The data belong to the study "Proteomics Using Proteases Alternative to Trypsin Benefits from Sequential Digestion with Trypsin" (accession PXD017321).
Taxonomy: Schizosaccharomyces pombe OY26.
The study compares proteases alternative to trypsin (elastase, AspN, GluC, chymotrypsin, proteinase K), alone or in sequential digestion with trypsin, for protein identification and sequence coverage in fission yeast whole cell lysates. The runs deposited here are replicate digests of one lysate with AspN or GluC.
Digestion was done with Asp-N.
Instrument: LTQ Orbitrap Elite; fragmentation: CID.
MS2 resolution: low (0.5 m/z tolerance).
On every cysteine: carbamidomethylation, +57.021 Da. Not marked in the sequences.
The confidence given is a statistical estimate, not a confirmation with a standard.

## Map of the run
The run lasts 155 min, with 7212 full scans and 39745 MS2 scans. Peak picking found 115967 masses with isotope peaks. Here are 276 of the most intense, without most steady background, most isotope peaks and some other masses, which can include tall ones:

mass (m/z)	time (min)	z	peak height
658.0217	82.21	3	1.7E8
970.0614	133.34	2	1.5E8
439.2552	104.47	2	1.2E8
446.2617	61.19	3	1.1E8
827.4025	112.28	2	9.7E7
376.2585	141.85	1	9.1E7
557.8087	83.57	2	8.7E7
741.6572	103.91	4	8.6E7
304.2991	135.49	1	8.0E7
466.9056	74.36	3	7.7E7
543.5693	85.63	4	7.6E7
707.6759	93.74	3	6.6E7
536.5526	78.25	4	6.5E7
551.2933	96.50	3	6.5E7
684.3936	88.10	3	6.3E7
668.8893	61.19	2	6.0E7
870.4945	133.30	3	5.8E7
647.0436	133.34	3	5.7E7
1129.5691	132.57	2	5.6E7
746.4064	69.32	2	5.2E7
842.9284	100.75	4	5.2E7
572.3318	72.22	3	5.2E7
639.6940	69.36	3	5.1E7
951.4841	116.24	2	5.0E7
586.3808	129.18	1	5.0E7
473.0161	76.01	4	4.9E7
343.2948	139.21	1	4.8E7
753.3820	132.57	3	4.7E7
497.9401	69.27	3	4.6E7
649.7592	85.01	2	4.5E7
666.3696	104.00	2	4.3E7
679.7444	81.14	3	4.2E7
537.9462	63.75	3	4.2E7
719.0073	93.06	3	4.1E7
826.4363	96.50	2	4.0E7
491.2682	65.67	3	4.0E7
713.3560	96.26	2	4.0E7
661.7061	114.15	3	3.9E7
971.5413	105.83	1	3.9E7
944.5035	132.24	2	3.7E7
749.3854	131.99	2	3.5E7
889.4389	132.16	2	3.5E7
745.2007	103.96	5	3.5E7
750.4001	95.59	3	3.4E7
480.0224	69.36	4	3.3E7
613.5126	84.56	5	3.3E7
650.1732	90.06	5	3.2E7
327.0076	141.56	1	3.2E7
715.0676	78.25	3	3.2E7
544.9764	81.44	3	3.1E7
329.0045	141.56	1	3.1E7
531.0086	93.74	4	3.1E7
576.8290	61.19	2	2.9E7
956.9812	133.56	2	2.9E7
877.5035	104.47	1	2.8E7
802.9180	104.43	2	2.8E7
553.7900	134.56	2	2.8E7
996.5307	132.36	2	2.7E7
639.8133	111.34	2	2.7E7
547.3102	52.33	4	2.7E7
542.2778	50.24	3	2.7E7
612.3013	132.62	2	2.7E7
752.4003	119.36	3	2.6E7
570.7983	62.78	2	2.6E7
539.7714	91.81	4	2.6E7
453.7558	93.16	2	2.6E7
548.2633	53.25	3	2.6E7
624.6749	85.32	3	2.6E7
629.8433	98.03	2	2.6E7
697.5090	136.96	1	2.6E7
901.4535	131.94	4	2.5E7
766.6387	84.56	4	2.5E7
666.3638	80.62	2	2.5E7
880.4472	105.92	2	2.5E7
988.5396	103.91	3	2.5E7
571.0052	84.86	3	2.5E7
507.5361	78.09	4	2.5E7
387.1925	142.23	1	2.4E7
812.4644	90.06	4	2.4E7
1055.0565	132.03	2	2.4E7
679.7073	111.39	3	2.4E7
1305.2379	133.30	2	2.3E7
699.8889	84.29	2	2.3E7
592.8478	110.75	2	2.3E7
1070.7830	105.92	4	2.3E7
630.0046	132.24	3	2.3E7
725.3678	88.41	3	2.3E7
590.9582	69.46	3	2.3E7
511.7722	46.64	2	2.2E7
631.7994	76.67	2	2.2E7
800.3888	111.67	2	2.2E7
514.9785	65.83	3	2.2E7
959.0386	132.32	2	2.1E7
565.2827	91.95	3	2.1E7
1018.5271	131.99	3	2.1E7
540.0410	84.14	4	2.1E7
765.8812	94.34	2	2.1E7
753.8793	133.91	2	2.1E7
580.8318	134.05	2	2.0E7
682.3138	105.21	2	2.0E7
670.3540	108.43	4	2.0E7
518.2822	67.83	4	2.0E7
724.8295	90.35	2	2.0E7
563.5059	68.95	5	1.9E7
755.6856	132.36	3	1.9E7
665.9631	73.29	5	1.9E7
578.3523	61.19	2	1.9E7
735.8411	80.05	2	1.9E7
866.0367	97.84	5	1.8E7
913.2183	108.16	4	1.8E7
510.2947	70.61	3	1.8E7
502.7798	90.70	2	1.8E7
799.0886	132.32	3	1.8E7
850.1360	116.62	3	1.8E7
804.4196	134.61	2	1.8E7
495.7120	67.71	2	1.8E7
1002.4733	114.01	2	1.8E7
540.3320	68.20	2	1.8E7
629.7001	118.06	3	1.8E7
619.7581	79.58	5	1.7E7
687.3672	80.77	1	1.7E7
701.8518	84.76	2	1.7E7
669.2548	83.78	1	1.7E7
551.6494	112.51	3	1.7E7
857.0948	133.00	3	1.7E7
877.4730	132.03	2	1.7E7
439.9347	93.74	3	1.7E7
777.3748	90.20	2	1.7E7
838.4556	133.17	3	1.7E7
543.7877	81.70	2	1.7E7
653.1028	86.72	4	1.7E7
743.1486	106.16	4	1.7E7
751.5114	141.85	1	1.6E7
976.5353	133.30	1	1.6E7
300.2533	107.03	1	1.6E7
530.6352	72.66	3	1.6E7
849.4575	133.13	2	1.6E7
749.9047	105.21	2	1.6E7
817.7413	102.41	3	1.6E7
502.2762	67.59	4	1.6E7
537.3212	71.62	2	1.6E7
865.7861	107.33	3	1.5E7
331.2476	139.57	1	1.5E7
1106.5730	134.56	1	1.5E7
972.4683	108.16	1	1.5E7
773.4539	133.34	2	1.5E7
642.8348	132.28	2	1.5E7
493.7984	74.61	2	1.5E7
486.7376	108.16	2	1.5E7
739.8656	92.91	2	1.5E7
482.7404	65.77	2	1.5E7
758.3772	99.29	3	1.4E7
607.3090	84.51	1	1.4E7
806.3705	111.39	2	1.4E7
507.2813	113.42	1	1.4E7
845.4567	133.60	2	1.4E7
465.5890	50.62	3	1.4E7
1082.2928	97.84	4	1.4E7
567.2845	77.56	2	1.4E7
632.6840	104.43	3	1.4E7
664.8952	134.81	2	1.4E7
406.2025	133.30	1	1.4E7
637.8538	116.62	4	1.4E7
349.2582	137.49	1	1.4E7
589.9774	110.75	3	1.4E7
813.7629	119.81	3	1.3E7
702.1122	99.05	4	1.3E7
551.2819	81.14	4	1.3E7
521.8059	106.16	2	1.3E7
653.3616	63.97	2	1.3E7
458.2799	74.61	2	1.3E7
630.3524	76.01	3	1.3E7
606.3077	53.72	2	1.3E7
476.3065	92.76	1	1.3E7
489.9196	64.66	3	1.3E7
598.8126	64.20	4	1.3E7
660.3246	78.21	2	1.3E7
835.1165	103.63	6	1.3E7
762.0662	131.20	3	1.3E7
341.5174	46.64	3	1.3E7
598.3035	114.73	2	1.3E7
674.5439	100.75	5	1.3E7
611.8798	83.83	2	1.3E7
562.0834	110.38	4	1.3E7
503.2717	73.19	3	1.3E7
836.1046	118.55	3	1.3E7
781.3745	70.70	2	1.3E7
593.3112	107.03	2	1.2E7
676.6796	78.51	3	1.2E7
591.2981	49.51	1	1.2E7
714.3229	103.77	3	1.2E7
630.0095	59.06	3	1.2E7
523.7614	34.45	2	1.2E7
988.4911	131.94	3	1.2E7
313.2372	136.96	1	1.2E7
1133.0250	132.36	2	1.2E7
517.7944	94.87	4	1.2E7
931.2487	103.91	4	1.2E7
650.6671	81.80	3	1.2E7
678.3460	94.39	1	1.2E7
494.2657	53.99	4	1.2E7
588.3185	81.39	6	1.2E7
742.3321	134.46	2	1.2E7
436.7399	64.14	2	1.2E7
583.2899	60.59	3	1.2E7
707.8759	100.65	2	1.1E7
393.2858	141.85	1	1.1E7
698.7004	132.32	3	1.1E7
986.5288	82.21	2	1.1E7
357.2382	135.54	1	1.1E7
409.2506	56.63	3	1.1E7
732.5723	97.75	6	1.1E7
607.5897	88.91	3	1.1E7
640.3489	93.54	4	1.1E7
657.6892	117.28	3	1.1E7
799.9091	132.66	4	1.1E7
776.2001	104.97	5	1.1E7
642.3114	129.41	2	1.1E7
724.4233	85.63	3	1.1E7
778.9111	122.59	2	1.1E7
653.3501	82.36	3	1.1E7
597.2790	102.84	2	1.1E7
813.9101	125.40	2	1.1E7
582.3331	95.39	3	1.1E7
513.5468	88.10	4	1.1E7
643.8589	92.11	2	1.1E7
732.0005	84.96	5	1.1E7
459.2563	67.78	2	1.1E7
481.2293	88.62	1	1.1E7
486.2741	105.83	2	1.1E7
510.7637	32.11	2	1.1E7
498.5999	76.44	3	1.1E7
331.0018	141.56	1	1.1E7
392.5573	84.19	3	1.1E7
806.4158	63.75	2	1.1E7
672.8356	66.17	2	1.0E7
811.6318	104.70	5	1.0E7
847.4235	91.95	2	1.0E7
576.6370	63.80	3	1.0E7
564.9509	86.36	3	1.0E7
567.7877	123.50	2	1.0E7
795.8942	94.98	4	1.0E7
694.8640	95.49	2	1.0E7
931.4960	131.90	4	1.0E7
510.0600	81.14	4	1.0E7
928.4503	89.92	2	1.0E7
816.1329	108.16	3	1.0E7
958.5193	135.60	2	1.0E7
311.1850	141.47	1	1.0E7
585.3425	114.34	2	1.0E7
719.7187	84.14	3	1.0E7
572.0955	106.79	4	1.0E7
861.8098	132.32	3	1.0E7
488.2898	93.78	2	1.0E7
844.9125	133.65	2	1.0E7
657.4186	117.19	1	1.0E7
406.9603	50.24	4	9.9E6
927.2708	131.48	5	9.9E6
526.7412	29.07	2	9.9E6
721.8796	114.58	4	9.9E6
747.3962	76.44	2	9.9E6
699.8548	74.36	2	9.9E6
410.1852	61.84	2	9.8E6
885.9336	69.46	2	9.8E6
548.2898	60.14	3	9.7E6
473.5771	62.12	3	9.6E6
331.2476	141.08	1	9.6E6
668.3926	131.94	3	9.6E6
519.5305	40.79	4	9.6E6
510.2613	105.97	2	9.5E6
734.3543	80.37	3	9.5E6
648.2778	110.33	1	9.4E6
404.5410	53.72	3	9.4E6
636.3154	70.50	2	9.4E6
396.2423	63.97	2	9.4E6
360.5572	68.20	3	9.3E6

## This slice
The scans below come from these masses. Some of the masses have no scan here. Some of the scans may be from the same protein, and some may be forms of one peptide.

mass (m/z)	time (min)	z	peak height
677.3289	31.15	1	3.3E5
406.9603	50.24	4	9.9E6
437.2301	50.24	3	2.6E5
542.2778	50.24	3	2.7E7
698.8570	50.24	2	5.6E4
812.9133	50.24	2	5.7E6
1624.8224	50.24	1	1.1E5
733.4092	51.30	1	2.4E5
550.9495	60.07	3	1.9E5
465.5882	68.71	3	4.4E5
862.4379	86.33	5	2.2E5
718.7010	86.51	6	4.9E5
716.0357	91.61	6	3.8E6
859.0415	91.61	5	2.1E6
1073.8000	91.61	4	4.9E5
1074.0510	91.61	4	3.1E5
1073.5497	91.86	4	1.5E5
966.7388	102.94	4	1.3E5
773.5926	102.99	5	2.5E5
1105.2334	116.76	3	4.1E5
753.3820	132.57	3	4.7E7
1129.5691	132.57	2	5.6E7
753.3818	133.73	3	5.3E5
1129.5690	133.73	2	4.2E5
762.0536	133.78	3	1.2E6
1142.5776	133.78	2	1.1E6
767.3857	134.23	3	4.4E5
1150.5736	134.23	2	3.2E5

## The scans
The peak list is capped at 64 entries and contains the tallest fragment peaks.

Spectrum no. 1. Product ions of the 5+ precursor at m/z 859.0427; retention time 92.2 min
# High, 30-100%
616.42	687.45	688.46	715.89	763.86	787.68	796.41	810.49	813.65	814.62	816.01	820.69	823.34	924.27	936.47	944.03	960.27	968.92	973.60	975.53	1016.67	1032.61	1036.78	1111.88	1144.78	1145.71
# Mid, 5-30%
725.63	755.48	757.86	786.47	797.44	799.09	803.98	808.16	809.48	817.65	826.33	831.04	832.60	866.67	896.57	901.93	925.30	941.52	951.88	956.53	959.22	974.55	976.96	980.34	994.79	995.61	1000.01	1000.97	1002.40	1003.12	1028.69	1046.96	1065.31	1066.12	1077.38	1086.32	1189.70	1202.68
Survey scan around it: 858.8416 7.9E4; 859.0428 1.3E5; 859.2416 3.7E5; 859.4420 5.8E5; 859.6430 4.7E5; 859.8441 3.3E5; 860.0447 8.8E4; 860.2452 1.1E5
Best match: DLSSGHLLHHTLGTHDFEYQMEIAKKLTCAAVAIKRAE
Estimated probability: 90%
What each peak is:
616.42 y5
687.45 y6
688.46 y6 isotope
763.86 b20+++
786.47 y7
803.98 b15++
823.34 b8
960.27 b9
1066.12 y19++
1189.70 y11

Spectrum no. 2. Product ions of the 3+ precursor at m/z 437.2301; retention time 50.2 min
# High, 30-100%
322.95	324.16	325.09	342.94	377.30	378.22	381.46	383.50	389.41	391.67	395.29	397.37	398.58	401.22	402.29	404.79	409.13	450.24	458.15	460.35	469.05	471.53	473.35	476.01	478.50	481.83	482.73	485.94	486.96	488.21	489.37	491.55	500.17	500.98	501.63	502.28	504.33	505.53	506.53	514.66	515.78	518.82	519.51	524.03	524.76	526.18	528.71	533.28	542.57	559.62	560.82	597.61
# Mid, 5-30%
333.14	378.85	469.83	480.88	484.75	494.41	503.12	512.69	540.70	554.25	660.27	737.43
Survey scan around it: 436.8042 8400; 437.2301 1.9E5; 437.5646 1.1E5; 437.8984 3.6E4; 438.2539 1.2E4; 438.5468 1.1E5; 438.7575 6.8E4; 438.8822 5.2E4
Best match: SGHLLHHTLGTH
Estimated probability: 35%
Close rivals: other - 65%
What each peak is:
333.14 y6++ or b9+++
391.67 b7++
395.29 b4

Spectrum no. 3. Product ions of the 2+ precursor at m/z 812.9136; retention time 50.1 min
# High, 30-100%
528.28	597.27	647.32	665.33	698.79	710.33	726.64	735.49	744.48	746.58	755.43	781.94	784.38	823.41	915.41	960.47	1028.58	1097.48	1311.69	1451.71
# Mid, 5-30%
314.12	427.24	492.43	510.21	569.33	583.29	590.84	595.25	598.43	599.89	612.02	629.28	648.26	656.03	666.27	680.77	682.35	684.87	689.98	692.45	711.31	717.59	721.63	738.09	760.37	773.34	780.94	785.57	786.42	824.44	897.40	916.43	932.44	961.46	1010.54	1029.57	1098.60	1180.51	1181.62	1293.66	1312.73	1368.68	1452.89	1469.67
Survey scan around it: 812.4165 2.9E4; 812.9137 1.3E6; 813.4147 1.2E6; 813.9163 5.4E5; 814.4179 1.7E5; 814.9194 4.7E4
Best match: DLSSGHLLHHTLGTH
Estimated probability: 99%
What each peak is:
314.12 y3
427.24 y4
510.21 y5-H2O
528.28 y5
569.33 a6
583.29 y10++
597.27 b6
598.43 b6 isotope
599.89 b11++
612.02 y11++
647.32 y6-H2O or b12-H2O++
665.33 y6
666.27 y6 isotope
682.35 a7
684.87 b13++
689.98 y13-H2O++
698.79 y13++
710.33 b7
711.31 b7 isotope
735.49 b14++
755.43 y14++
823.41 b8
824.44 b8 isotope
915.41 y8
916.43 y8 isotope
932.44 a9
960.47 b9
961.46 b9 isotope
1010.54 y9-H2O
1028.58 y9
1029.57 y9 isotope
1097.48 b10
1098.60 b10 isotope
1180.51 b11-H2O
1181.62 b11-H2O isotope
1293.66 b12-H2O
1311.69 b12
1312.73 b12 isotope
1368.68 b13
1451.71 b14-H2O
1452.89 b14-H2O isotope
1469.67 b14

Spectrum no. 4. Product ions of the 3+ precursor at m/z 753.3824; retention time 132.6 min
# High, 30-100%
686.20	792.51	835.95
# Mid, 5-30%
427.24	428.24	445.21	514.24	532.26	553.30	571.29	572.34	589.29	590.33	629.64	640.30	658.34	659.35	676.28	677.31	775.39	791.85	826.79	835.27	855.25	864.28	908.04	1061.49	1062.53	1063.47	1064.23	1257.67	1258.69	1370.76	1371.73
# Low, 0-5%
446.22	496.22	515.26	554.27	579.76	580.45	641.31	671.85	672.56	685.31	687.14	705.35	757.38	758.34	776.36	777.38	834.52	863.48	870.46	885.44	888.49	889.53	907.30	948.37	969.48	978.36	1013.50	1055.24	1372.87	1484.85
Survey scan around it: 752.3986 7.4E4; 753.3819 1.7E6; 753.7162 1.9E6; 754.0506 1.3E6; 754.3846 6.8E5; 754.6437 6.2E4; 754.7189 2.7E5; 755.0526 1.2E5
Best match: DGIGGAYAENLPVILVSGSPNTN
Estimated probability: 99%
What each peak is:
427.24 y4-H2O
445.21 y4
446.22 y4 isotope
514.24 y5-H2O
532.26 y5
579.76 b12++
589.29 y6
590.33 y6 isotope
629.64 b13++
658.34 y7-H2O
676.28 y7
686.20 b14++
705.35 b8
757.38 y8-H2O
775.39 y8
776.36 y8 isotope
791.85 b16++
834.52 b9
835.27 b17++
855.25 b18-H2O++
864.28 b18++
870.46 y9-H2O
888.49 y9
889.53 y9 isotope
948.37 b10
1061.49 b11
1062.53 b11 isotope
1257.67 b13
1258.69 b13 isotope
1370.76 b14
1371.73 b14 isotope

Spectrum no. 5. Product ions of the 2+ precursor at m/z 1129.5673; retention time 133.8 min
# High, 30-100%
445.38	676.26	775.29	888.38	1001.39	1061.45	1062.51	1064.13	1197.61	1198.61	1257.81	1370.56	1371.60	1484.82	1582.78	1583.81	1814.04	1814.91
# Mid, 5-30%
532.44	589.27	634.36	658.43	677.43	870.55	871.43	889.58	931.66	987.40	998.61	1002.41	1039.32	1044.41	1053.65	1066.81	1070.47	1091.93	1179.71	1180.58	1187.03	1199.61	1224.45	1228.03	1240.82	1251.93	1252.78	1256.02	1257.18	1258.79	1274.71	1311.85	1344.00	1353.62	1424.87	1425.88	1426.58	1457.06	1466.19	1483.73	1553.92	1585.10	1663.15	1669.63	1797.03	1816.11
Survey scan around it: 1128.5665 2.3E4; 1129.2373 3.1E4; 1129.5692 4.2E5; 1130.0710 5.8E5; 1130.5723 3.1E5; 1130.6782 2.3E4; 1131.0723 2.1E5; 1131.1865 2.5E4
Same neutral mass as scan 4, in a different charge state. The peaks in common include that scan's b13, b14, y4, y5, y6, y7, y8 and y9.
Best match: DGIGGAYAENLPVILVSGSPNTN
Estimated probability: 99%
What each peak is:
445.38 y4
532.44 y5
589.27 y6
634.36 b7
676.26 y7
677.43 y7 isotope
775.29 y8
871.43 y9-NH3
888.38 y9
1001.39 y10
1044.41 b11-NH3
1061.45 b11
1062.51 b11 isotope
1197.61 y12
1198.61 y12 isotope
1257.81 b13
1258.79 b13 isotope
1353.62 b14-NH3
1370.56 b14
1371.60 b14 isotope
1424.87 y14
1483.73 b15
1553.92 y15
1582.78 b16
1669.63 b17
1814.04 b19
1814.91 b19 isotope

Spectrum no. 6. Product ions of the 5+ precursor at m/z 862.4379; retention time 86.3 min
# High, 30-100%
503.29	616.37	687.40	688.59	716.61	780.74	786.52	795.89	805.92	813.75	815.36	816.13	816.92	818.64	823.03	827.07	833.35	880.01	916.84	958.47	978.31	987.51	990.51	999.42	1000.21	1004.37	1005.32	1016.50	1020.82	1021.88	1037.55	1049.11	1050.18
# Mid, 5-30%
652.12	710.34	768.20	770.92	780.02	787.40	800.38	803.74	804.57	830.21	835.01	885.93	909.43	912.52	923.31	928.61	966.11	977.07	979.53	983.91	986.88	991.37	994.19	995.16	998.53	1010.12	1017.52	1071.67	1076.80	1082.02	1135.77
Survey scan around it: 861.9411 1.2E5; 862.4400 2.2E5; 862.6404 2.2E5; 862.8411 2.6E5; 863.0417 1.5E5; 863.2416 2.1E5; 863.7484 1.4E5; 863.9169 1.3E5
Best match: DLSSGHLLHHTLGTHDFEYQM[Oxidation]EIAKKLTCAAVAIKRAE as its M+1 isotope
Estimated probability: 45%
Close rivals: DLSSGHLLHHTLGTHDFEYQ[Deamidated]M[Oxidation]EIAKKLTCAAVAIKRAE - 30%; other - 25%
Deamidation and a 13C precursor both add about 1 Da.
What each peak is (top candidate):
503.29 y4
616.37 y5
652.12 y12++
687.40 y6
688.59 y6 isotope
710.34 b7
780.02 y14++
786.52 y7
787.40 y7 isotope
928.61 y9
1010.12 y18++

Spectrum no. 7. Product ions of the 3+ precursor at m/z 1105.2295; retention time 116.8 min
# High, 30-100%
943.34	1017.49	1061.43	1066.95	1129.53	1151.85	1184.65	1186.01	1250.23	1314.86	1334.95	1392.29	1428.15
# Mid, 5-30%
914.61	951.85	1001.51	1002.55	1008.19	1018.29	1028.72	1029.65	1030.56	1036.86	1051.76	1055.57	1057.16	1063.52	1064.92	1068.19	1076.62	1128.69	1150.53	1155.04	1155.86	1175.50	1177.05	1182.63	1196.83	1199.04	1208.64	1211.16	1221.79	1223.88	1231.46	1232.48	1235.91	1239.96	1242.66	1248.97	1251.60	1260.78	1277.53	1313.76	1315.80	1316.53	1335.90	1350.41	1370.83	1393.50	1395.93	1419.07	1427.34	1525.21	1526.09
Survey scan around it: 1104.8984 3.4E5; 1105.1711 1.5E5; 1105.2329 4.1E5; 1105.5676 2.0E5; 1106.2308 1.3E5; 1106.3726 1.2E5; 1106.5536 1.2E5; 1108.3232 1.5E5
Best match: DFEYQ[Deamidated]MEIAKKLTCAAVAIKRAEDAPVMI as its M+1 isotope
Estimated probability: 60%
Close rivals: DFEYQMEIAKKLTCAAVAIKRAEDAPVMI as its M+2 isotope - 25%; other - 15%
Deamidation and a 13C precursor both add about 1 Da.
What each peak is (top candidate):
1001.51 y9
1017.49 y27+++ or b27+++
1061.43 b28+++
1128.69 y21++
1129.53 y10
1242.66 y11
1313.76 y12
1334.95 b23++
1392.29 b24++
1428.15 b25++
1526.09 y27++ or b27++

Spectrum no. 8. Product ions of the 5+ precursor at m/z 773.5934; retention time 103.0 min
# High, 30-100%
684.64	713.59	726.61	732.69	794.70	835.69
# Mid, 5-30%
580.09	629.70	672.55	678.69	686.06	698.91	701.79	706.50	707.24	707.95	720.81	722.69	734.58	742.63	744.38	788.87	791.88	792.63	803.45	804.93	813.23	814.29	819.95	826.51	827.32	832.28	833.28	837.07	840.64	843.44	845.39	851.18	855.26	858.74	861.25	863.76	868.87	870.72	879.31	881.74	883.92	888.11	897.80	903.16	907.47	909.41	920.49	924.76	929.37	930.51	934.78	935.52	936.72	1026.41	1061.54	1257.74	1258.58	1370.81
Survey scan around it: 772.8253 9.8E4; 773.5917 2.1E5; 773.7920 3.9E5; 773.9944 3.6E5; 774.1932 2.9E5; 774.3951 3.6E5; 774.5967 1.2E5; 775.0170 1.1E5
Against scan 4, this peptide measures about 1605.81 Da heavier. Recurring here: that scan's b11, b13, b14, b14++ and b17++.
Best match: DGIGGAYAENLPVILVSGSPNTNDLSSGHLLHHTLGTH
Estimated probability: 90%
What each peak is:
684.64 y19+++
686.06 b14++
698.91 y13++
713.59 y20+++
732.69 y21+++
742.63 b15++
794.70 y23+++
813.23 y15++
832.28 y24+++
835.69 b17++
907.47 b19++
920.49 y17++ or a10
930.51 b10-H2O
935.52 y27+++
1026.41 y19++
1061.54 b11
1257.74 b13
1258.58 b13 isotope
1370.81 b14

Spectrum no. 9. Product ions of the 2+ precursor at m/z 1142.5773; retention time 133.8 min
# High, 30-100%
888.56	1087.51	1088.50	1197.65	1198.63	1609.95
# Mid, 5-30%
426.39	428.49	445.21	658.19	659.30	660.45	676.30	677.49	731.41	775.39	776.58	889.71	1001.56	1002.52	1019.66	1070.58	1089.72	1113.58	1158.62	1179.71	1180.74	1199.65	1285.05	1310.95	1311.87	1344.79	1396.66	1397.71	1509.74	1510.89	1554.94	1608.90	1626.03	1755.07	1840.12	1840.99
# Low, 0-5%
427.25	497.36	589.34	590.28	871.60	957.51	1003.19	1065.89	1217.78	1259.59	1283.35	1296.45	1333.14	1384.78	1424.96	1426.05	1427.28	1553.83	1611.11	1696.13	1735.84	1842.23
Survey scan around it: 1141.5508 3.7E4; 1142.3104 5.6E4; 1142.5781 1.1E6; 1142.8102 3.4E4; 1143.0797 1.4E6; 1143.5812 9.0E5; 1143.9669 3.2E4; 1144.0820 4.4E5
Compared with scan 4, this peptide measures about 26.01 Da heavier. Recurring here: that scan's y4, y6, y7, y8 and y9. Shifted by that mass: scan 4's b8 to 731.41, b11 to 1087.51, b14 to 1396.66.
Best match: [Delta:H(2)C(2)]-DGIGGAYAENLPVILVSGSPNTN
Estimated probability: 85%
Close rivals: other - 15%
What each peak is:
426.39 b5
445.21 y4
497.36 b6
589.34 y6
659.30 y7-NH3
660.45 b7
676.30 y7
677.49 y7 isotope
731.41 b8
775.39 y8
888.56 y9
889.71 y9 isotope
957.51 b10-NH3
1001.56 y10
1002.52 y10 isotope
1070.58 b11-NH3
1087.51 b11
1088.50 b11 isotope
1179.71 y12-H2O
1180.74 y12-NH3
1197.65 y12
1198.63 y12 isotope
1396.66 b14
1509.74 b15
1553.83 y15
1608.90 b16
1735.84 b18-NH3
1840.12 b19
1840.99 y18-H2O

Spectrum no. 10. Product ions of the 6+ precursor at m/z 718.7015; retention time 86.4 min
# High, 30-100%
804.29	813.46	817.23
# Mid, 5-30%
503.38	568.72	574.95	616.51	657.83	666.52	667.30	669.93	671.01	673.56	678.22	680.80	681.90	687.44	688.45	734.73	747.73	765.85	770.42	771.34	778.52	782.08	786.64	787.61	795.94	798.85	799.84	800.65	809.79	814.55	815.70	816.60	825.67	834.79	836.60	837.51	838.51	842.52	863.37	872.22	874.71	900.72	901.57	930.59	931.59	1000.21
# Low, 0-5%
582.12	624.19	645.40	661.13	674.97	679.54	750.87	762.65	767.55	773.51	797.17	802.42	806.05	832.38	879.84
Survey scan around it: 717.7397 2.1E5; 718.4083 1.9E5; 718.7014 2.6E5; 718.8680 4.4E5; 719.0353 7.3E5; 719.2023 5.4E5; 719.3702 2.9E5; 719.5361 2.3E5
Against scan 1, the neutral mass is about 15.99 Da heavier. The peaks in common include that scan's b15++, y5, y6 and y7.
Best match: DLSSGHLLHHTLGTHDFEYQM[Oxidation]EIAKKLTCAAVAIKRAE
Estimated probability: 90%
What each peak is:
503.38 y4
616.51 y5
687.44 y6
786.64 y7
804.29 b15++
872.22 y16++

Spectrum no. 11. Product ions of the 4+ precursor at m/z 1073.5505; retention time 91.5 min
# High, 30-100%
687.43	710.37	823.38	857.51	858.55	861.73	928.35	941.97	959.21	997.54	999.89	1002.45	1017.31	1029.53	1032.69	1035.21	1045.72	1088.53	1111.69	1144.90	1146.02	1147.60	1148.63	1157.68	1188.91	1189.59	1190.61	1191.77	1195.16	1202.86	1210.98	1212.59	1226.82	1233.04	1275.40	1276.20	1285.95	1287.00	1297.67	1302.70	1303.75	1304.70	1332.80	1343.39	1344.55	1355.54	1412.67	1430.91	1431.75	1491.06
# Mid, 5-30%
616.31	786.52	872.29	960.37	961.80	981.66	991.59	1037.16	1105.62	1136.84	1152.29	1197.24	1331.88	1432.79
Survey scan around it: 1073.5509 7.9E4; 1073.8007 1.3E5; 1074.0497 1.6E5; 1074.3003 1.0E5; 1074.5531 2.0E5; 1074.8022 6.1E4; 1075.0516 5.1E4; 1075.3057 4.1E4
The same neutral mass as scan 1, at another charge. Recurring here: scan 1's b8, y5, y6, y7 and y11.
Best match: DLSSGHLLHHTLGTHDFEYQMEIAKKLTCAAVAIKRAE
Estimated probability: 99%
What each peak is:
616.31 y5
687.43 y6
710.37 b7
786.52 y7
823.38 b8
857.51 y8
872.29 y16++
1088.53 y10
1147.60 y20++
1189.59 y11
1190.61 y11 isotope
1212.59 y21++
1275.40 b22++
1285.95 y22++
1302.70 y12
1331.88 b23++
1343.39 y23++
1430.91 y13
1431.75 y13 isotope
1491.06 y26++

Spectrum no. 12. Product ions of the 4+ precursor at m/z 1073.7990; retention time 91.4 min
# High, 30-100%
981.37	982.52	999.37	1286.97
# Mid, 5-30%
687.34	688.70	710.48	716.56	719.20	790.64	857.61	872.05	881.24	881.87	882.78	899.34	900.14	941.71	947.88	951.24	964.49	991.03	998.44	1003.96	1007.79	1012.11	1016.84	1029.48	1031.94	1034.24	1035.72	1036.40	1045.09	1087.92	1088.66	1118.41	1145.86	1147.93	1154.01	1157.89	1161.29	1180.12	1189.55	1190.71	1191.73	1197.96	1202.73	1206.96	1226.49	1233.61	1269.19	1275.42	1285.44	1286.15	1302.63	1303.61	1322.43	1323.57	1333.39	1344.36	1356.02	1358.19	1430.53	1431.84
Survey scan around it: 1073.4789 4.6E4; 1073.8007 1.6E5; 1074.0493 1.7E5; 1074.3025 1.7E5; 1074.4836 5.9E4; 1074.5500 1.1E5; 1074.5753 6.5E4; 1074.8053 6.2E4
Best match: DLSSGHLLHHTLGTHDFEYQMEIAKKLTCAAVAIKRAE as its M+1 isotope
Estimated probability: 85%
Close rivals: other - 15%
What each peak is:
687.34 y6
857.61 y8 or y22+++
999.37 b18++
1088.66 y10
1189.55 y11
1190.71 y11 isotope
1302.63 y12

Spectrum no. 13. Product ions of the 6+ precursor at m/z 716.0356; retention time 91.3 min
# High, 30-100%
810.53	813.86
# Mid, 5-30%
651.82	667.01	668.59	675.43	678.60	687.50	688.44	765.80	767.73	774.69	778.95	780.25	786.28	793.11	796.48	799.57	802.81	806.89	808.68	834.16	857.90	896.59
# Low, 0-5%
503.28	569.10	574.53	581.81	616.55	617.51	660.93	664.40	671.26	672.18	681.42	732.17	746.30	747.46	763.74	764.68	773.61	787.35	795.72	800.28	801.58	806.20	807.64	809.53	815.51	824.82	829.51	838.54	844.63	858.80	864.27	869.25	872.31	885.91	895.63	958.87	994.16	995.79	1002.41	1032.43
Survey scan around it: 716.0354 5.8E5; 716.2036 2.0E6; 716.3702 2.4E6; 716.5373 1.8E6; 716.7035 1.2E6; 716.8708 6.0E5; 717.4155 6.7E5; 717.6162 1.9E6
Relative to scan 10, the neutral mass is about 16.00 Da lighter. The peaks in common include that scan's y4, y5 and y6.
Best match: DLSSGHLLHHTLGTHDFEYQMEIAKKLTCAAVAIKRAE
Estimated probability: 90%
What each peak is:
503.28 y4
616.55 y5
687.50 y6
688.44 y6 isotope
765.80 y20+++
808.68 y21+++
857.90 y22+++ or y8

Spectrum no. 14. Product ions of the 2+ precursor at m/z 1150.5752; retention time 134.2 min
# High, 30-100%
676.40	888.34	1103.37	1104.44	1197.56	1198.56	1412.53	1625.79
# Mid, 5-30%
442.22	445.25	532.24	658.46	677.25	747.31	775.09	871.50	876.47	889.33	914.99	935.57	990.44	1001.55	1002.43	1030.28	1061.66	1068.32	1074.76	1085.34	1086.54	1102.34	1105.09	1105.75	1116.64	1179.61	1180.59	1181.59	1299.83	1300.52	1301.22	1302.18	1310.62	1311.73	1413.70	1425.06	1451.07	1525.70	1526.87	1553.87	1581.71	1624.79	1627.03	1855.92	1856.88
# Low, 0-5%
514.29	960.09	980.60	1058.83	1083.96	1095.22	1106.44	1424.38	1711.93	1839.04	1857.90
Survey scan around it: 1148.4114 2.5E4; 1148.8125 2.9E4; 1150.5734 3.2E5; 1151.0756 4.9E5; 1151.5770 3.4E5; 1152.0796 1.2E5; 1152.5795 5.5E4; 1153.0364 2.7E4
Against scan 4, this peptide measures about 42.01 Da heavier. The peaks in common include scan 4's y4, y5, y8 and y9. Moved by the same mass: scan 4's b8 to 747.31, b9 to 876.47, b10 to 990.44, b11 to 1103.37, b14 to 1412.53.
Best match: [Acetyl]-DGIGGAYAENLPVILVSGSPNTN
Estimated probability: 65%
Close rivals: other - 35%
What each peak is:
442.22 b5
445.25 y4
514.29 y5-H2O
532.24 y5
676.40 y7 or b7
747.31 b8
775.09 y8
871.50 y9-NH3
876.47 b9
888.34 y9
889.33 y9 isotope
990.44 b10
1001.55 y10
1002.43 y10 isotope
1085.34 b11-H2O
1103.37 b11
1104.44 b11 isotope
1179.61 y12-H2O
1180.59 y12-NH3
1181.59 y12-NH3 isotope
1197.56 y12
1310.62 y13
1311.73 y13 isotope
1412.53 b14
1413.70 b14 isotope
1525.70 b15
1553.87 y15
1624.79 y16 or b16
1711.93 b17
1839.04 b19-NH3
1855.92 b19

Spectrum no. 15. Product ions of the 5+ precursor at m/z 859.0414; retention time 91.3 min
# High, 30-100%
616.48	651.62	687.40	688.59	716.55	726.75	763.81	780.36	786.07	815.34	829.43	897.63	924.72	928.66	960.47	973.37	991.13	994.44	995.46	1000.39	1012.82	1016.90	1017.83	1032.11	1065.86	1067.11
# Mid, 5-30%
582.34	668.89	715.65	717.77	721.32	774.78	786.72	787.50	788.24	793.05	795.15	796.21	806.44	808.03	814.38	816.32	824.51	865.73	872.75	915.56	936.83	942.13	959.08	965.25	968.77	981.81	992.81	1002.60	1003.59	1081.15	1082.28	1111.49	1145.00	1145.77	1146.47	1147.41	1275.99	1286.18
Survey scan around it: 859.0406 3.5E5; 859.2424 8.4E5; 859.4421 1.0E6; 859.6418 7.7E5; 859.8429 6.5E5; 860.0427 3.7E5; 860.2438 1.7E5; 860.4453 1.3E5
Same precursor as scan 1. Shared peaks include that scan's b9, b20+++, y5 and y6.
Best match: DLSSGHLLHHTLGTHDFEYQMEIAKKLTCAAVAIKRAE
Estimated probability: 90%
What each peak is:
616.48 y5
687.40 y6
688.59 y6 isotope
763.81 b20+++
928.66 y9
960.47 b9
994.44 y26+++
1032.11 y27+++
1065.86 y28+++ or y19++
1081.15 b19++
1111.49 y29+++
1145.00 b20++

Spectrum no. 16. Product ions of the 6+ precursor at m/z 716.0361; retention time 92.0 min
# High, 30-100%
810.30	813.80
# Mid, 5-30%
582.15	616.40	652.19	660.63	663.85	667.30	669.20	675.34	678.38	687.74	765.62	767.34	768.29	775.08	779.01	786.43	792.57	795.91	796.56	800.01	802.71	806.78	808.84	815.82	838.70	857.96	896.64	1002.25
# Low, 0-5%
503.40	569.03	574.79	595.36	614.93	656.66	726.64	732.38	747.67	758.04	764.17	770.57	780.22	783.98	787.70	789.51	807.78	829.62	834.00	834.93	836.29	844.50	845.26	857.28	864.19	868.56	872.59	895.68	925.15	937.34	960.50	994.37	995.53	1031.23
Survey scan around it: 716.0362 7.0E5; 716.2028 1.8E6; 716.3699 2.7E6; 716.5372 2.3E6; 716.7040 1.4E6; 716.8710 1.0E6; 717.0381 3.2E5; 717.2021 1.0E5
Best match: DLSSGHLLHHTLGTHDFEYQMEIAKKLTCAAVAIKRAE
Estimated probability: 90%
What each peak is:
687.74 y6
765.62 y20+++

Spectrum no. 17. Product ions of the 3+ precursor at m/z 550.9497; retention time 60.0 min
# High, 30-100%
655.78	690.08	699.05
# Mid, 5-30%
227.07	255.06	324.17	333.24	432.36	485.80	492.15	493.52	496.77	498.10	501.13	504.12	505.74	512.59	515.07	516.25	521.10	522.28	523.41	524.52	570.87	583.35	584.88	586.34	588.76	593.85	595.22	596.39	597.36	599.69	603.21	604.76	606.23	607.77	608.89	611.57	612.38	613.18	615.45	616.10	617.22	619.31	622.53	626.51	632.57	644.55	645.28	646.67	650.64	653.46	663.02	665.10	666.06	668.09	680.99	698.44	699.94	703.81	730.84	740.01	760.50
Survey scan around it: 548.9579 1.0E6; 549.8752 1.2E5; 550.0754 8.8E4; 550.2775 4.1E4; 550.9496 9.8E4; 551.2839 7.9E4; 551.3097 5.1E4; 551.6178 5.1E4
Best match: [Delta:H(2)C(2)]-DLSSGHLLHHTLGTH
Estimated probability: 75%
Close rivals: other - 25%
What each peak is:
227.07 a2
255.06 b2
515.07 y9++
583.35 y10++
655.78 y12++
690.08 y13-H2O++
699.05 y13++

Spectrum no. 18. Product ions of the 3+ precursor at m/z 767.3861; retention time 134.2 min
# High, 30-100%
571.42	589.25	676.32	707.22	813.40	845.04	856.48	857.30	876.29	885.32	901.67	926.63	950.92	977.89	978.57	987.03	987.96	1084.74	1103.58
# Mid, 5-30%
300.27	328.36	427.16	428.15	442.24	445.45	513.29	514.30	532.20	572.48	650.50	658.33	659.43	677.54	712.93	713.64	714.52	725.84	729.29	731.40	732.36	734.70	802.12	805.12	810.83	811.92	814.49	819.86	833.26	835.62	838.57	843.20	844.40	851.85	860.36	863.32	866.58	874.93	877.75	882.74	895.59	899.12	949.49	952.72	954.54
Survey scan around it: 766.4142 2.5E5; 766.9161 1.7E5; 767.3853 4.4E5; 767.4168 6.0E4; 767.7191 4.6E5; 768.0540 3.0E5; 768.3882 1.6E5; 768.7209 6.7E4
Best match: [Acetyl]-DGIGGAYAENLPVILVSGSPNTN
Estimated probability: 40%
Close rivals: other - 60%
What each peak is:
300.27 a3
428.15 y4-NH3
442.24 b5
513.29 b6
532.20 y5
589.25 y6
650.50 b13++
658.33 b7-H2O or y7-H2O
676.32 y7 or b7
707.22 b14++
813.40 b16++
856.48 b17++
876.29 b9 or b18-H2O++
885.32 b18++
1084.74 b22++
1103.58 b11

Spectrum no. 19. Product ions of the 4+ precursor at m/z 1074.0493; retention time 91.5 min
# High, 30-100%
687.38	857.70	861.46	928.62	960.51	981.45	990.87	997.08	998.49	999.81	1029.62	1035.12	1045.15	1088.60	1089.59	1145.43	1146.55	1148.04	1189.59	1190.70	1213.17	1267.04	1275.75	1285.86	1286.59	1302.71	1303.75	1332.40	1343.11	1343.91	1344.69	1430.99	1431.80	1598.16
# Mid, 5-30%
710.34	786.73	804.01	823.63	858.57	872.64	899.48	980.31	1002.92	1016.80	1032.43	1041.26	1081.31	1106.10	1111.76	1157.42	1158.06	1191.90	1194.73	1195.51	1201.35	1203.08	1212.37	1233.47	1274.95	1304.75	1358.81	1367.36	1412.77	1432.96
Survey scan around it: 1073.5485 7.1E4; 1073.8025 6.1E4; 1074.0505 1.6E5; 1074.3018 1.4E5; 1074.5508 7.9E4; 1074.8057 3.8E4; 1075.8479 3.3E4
Best match: DLSSGHLLHHTLGTHDFEYQMEIAKKLTCAAVAIKRAE as its M+2 isotope
Estimated probability: 90%
Close rivals: DLSSGHLLHHTLGTHDFEYQ[Deamidated]MEIAKKLTCAAVAIKRAE as its M+1 isotope - 10%
Deamidation and a 13C precursor both add about 1 Da.
What each peak is (top candidate):
687.38 y6
710.34 b7
804.01 b15++
857.70 y22+++ or y8
861.46 b16++
928.62 y9
960.51 b9
1035.12 b27+++
1081.31 b19++
1088.60 y10
1089.59 y10 isotope
1148.04 y20++
1189.59 y11
1190.70 y11 isotope
1194.73 y31+++
1212.37 y21++
1274.95 b22++
1285.86 y22++
1302.71 y12
1303.75 y12 isotope
1343.11 y23++
1367.36 b24++
1412.77 y13-H2O
1430.99 y13 or b25++
1598.16 y28++

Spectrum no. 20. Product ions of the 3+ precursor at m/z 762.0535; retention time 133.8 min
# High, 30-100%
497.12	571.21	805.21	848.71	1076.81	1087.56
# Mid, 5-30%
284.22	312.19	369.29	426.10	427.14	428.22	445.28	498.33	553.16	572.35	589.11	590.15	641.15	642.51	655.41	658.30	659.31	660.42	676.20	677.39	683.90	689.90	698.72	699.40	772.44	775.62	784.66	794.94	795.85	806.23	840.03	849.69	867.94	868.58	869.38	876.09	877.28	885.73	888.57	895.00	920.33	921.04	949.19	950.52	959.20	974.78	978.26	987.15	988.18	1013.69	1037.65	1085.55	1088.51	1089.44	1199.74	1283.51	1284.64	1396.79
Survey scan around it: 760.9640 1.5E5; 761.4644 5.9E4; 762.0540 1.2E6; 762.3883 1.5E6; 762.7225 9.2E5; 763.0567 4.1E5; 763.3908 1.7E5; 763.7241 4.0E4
Same neutral mass as scan 9, at another charge and at about the same time. The peaks in common include scan 9's b6, b7, b11, b14, y4, y6, y7 and y9.
Best match: [Delta:H(2)C(2)]-DGIGGAYAENLPVILVSGSPNTN
Estimated probability: 90%
What each peak is:
284.22 a3
312.19 b3
369.29 b4
426.10 b5
427.14 y4-H2O
445.28 y4
497.12 b6
571.21 y6-H2O
572.35 y6-H2O isotope
589.11 y6
642.51 b13++
658.30 y7-H2O
659.31 y7-H2O isotope
660.42 b7
676.20 y7
677.39 y7 isotope
689.90 b14-H2O++
698.72 b14++
805.21 b16++
848.71 b17++
867.94 b18-H2O++
877.28 b18++
888.57 y9
920.33 b19++
1076.81 b22++
1087.56 b11
1088.51 b11 isotope
1283.51 b13
1284.64 b13 isotope
1396.79 b14

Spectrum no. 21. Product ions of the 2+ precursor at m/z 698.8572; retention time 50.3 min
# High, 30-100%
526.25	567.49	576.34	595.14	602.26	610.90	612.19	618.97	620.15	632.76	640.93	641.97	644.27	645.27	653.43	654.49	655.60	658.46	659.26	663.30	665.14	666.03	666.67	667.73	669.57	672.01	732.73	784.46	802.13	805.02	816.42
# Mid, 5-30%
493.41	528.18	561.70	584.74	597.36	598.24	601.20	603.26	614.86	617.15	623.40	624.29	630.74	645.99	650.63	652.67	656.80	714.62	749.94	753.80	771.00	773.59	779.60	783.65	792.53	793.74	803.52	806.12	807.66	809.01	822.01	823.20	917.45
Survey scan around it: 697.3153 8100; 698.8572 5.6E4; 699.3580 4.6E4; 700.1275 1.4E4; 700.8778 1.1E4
Best match: none found

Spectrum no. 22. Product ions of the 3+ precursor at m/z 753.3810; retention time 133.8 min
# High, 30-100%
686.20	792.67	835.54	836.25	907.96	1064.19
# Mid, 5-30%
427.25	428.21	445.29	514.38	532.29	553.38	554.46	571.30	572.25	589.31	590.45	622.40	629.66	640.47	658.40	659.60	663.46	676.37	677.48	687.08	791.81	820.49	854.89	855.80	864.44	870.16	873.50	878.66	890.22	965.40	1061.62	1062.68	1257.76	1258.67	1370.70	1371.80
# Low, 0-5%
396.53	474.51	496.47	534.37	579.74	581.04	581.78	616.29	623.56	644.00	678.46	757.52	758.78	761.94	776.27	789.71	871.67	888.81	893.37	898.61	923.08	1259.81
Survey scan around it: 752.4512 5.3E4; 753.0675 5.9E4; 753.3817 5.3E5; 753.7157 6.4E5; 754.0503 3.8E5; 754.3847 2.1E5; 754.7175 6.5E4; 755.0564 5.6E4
Same neutral mass as scan 5, at another charge and at about the same time. The peaks in common include scan 5's b11, b13, b14, y4, y5, y6 and y7.
Best match: DGIGGAYAENLPVILVSGSPNTN
Estimated probability: 90%
What each peak is:
427.25 y4-H2O
445.29 y4
514.38 y5-H2O
532.29 y5
589.31 y6
616.29 b7-H2O
629.66 b13++
658.40 y7-H2O
676.37 y7
686.20 b14++
791.81 b16++
835.54 b17++
864.44 b18++
898.61 b19-H2O++
907.96 b19++
1061.62 b11
1062.68 b11 isotope
1257.76 b13
1258.67 b13 isotope
1370.70 b14

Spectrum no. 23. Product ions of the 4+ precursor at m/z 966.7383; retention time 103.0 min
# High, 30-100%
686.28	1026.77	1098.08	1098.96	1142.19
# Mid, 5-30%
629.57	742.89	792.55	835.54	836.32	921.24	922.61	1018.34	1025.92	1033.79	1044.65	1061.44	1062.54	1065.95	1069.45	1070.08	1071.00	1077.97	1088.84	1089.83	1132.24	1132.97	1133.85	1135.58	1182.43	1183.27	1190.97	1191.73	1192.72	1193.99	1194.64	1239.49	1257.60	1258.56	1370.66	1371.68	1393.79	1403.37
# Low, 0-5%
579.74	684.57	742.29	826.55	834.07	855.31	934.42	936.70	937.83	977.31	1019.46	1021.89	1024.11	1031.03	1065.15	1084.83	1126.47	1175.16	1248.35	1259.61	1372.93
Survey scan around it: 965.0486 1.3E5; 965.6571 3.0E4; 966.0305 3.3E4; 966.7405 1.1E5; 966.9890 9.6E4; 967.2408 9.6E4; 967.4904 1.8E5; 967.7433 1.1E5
The same neutral mass as scan 8, in a different charge state and at about the same time. Shared peaks include that scan's b11, b13, b14 and y19++.
Best match: DGIGGAYAENLPVILVSGSPNTNDLSSGHLLHHTLGTH
Estimated probability: 90%
What each peak is:
629.57 b13++
1025.92 y19++
1061.44 b11
1062.54 b11 isotope
1069.45 y20++
1077.97 y31+++
1098.08 y21++
1132.24 y32+++
1239.49 b13-H2O or y24-NH3++
1257.60 b13
1370.66 b14

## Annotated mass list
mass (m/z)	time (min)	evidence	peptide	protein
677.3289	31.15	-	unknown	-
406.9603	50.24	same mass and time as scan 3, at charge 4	DLSSGHLLHHTLGTH	pdc101
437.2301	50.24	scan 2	SGHLLHHTLGTH (only a guess)	pdc101, if the peptide is right
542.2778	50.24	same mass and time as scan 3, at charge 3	DLSSGHLLHHTLGTH	pdc101
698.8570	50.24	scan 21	unknown	-
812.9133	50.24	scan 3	DLSSGHLLHHTLGTH	pdc101
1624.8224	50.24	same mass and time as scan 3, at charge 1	DLSSGHLLHHTLGTH	pdc101
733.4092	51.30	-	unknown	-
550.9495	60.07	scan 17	[Delta:H(2)C(2)]-DLSSGHLLHHTLGTH (uncertain)	pdc101, if the peptide is right
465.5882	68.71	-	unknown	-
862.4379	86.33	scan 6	DLSSGHLLHHTLGTHDFEYQM[Oxidation]EIAKKLTCAAVAIKRAE as its M+1 isotope (only a guess)	pdc101, if the peptide is right
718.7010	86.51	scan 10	DLSSGHLLHHTLGTHDFEYQM[Oxidation]EIAKKLTCAAVAIKRAE	pdc101
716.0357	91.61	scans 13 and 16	DLSSGHLLHHTLGTHDFEYQMEIAKKLTCAAVAIKRAE	pdc101
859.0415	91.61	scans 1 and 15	DLSSGHLLHHTLGTHDFEYQMEIAKKLTCAAVAIKRAE	pdc101
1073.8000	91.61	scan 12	DLSSGHLLHHTLGTHDFEYQMEIAKKLTCAAVAIKRAE as its M+1 isotope	pdc101
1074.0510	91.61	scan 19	DLSSGHLLHHTLGTHDFEYQMEIAKKLTCAAVAIKRAE as its M+2 isotope	pdc101
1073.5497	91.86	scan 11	DLSSGHLLHHTLGTHDFEYQMEIAKKLTCAAVAIKRAE	pdc101
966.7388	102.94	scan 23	DGIGGAYAENLPVILVSGSPNTNDLSSGHLLHHTLGTH	pdc101
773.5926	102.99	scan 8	DGIGGAYAENLPVILVSGSPNTNDLSSGHLLHHTLGTH	pdc101
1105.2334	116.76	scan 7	DFEYQ[Deamidated]MEIAKKLTCAAVAIKRAEDAPVMI as its M+1 isotope (uncertain)	pdc101
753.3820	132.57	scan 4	DGIGGAYAENLPVILVSGSPNTN	pdc101
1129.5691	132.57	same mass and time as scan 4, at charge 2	DGIGGAYAENLPVILVSGSPNTN	pdc101
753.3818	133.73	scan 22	DGIGGAYAENLPVILVSGSPNTN	pdc101
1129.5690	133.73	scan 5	DGIGGAYAENLPVILVSGSPNTN	pdc101
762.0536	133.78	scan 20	[Delta:H(2)C(2)]-DGIGGAYAENLPVILVSGSPNTN	pdc101
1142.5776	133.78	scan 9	[Delta:H(2)C(2)]-DGIGGAYAENLPVILVSGSPNTN	pdc101
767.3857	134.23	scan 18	[Acetyl]-DGIGGAYAENLPVILVSGSPNTN (only a guess)	pdc101, if the peptide is right
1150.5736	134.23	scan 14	[Acetyl]-DGIGGAYAENLPVILVSGSPNTN (uncertain)	pdc101, if the peptide is right

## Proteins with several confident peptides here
- Scans 1, 3, 4, 5, 7, 8, 9, 10, 11, 12, 13, 15, 16, 19, 20, 22 and 23: 5 peptides of Probable pyruvate decarboxylase Pdc101 (pdc101, Q92345). These scans cover residues 88-154 of its 569 residues. Scans 2, 6, 14, 17 and 18 may belong here too.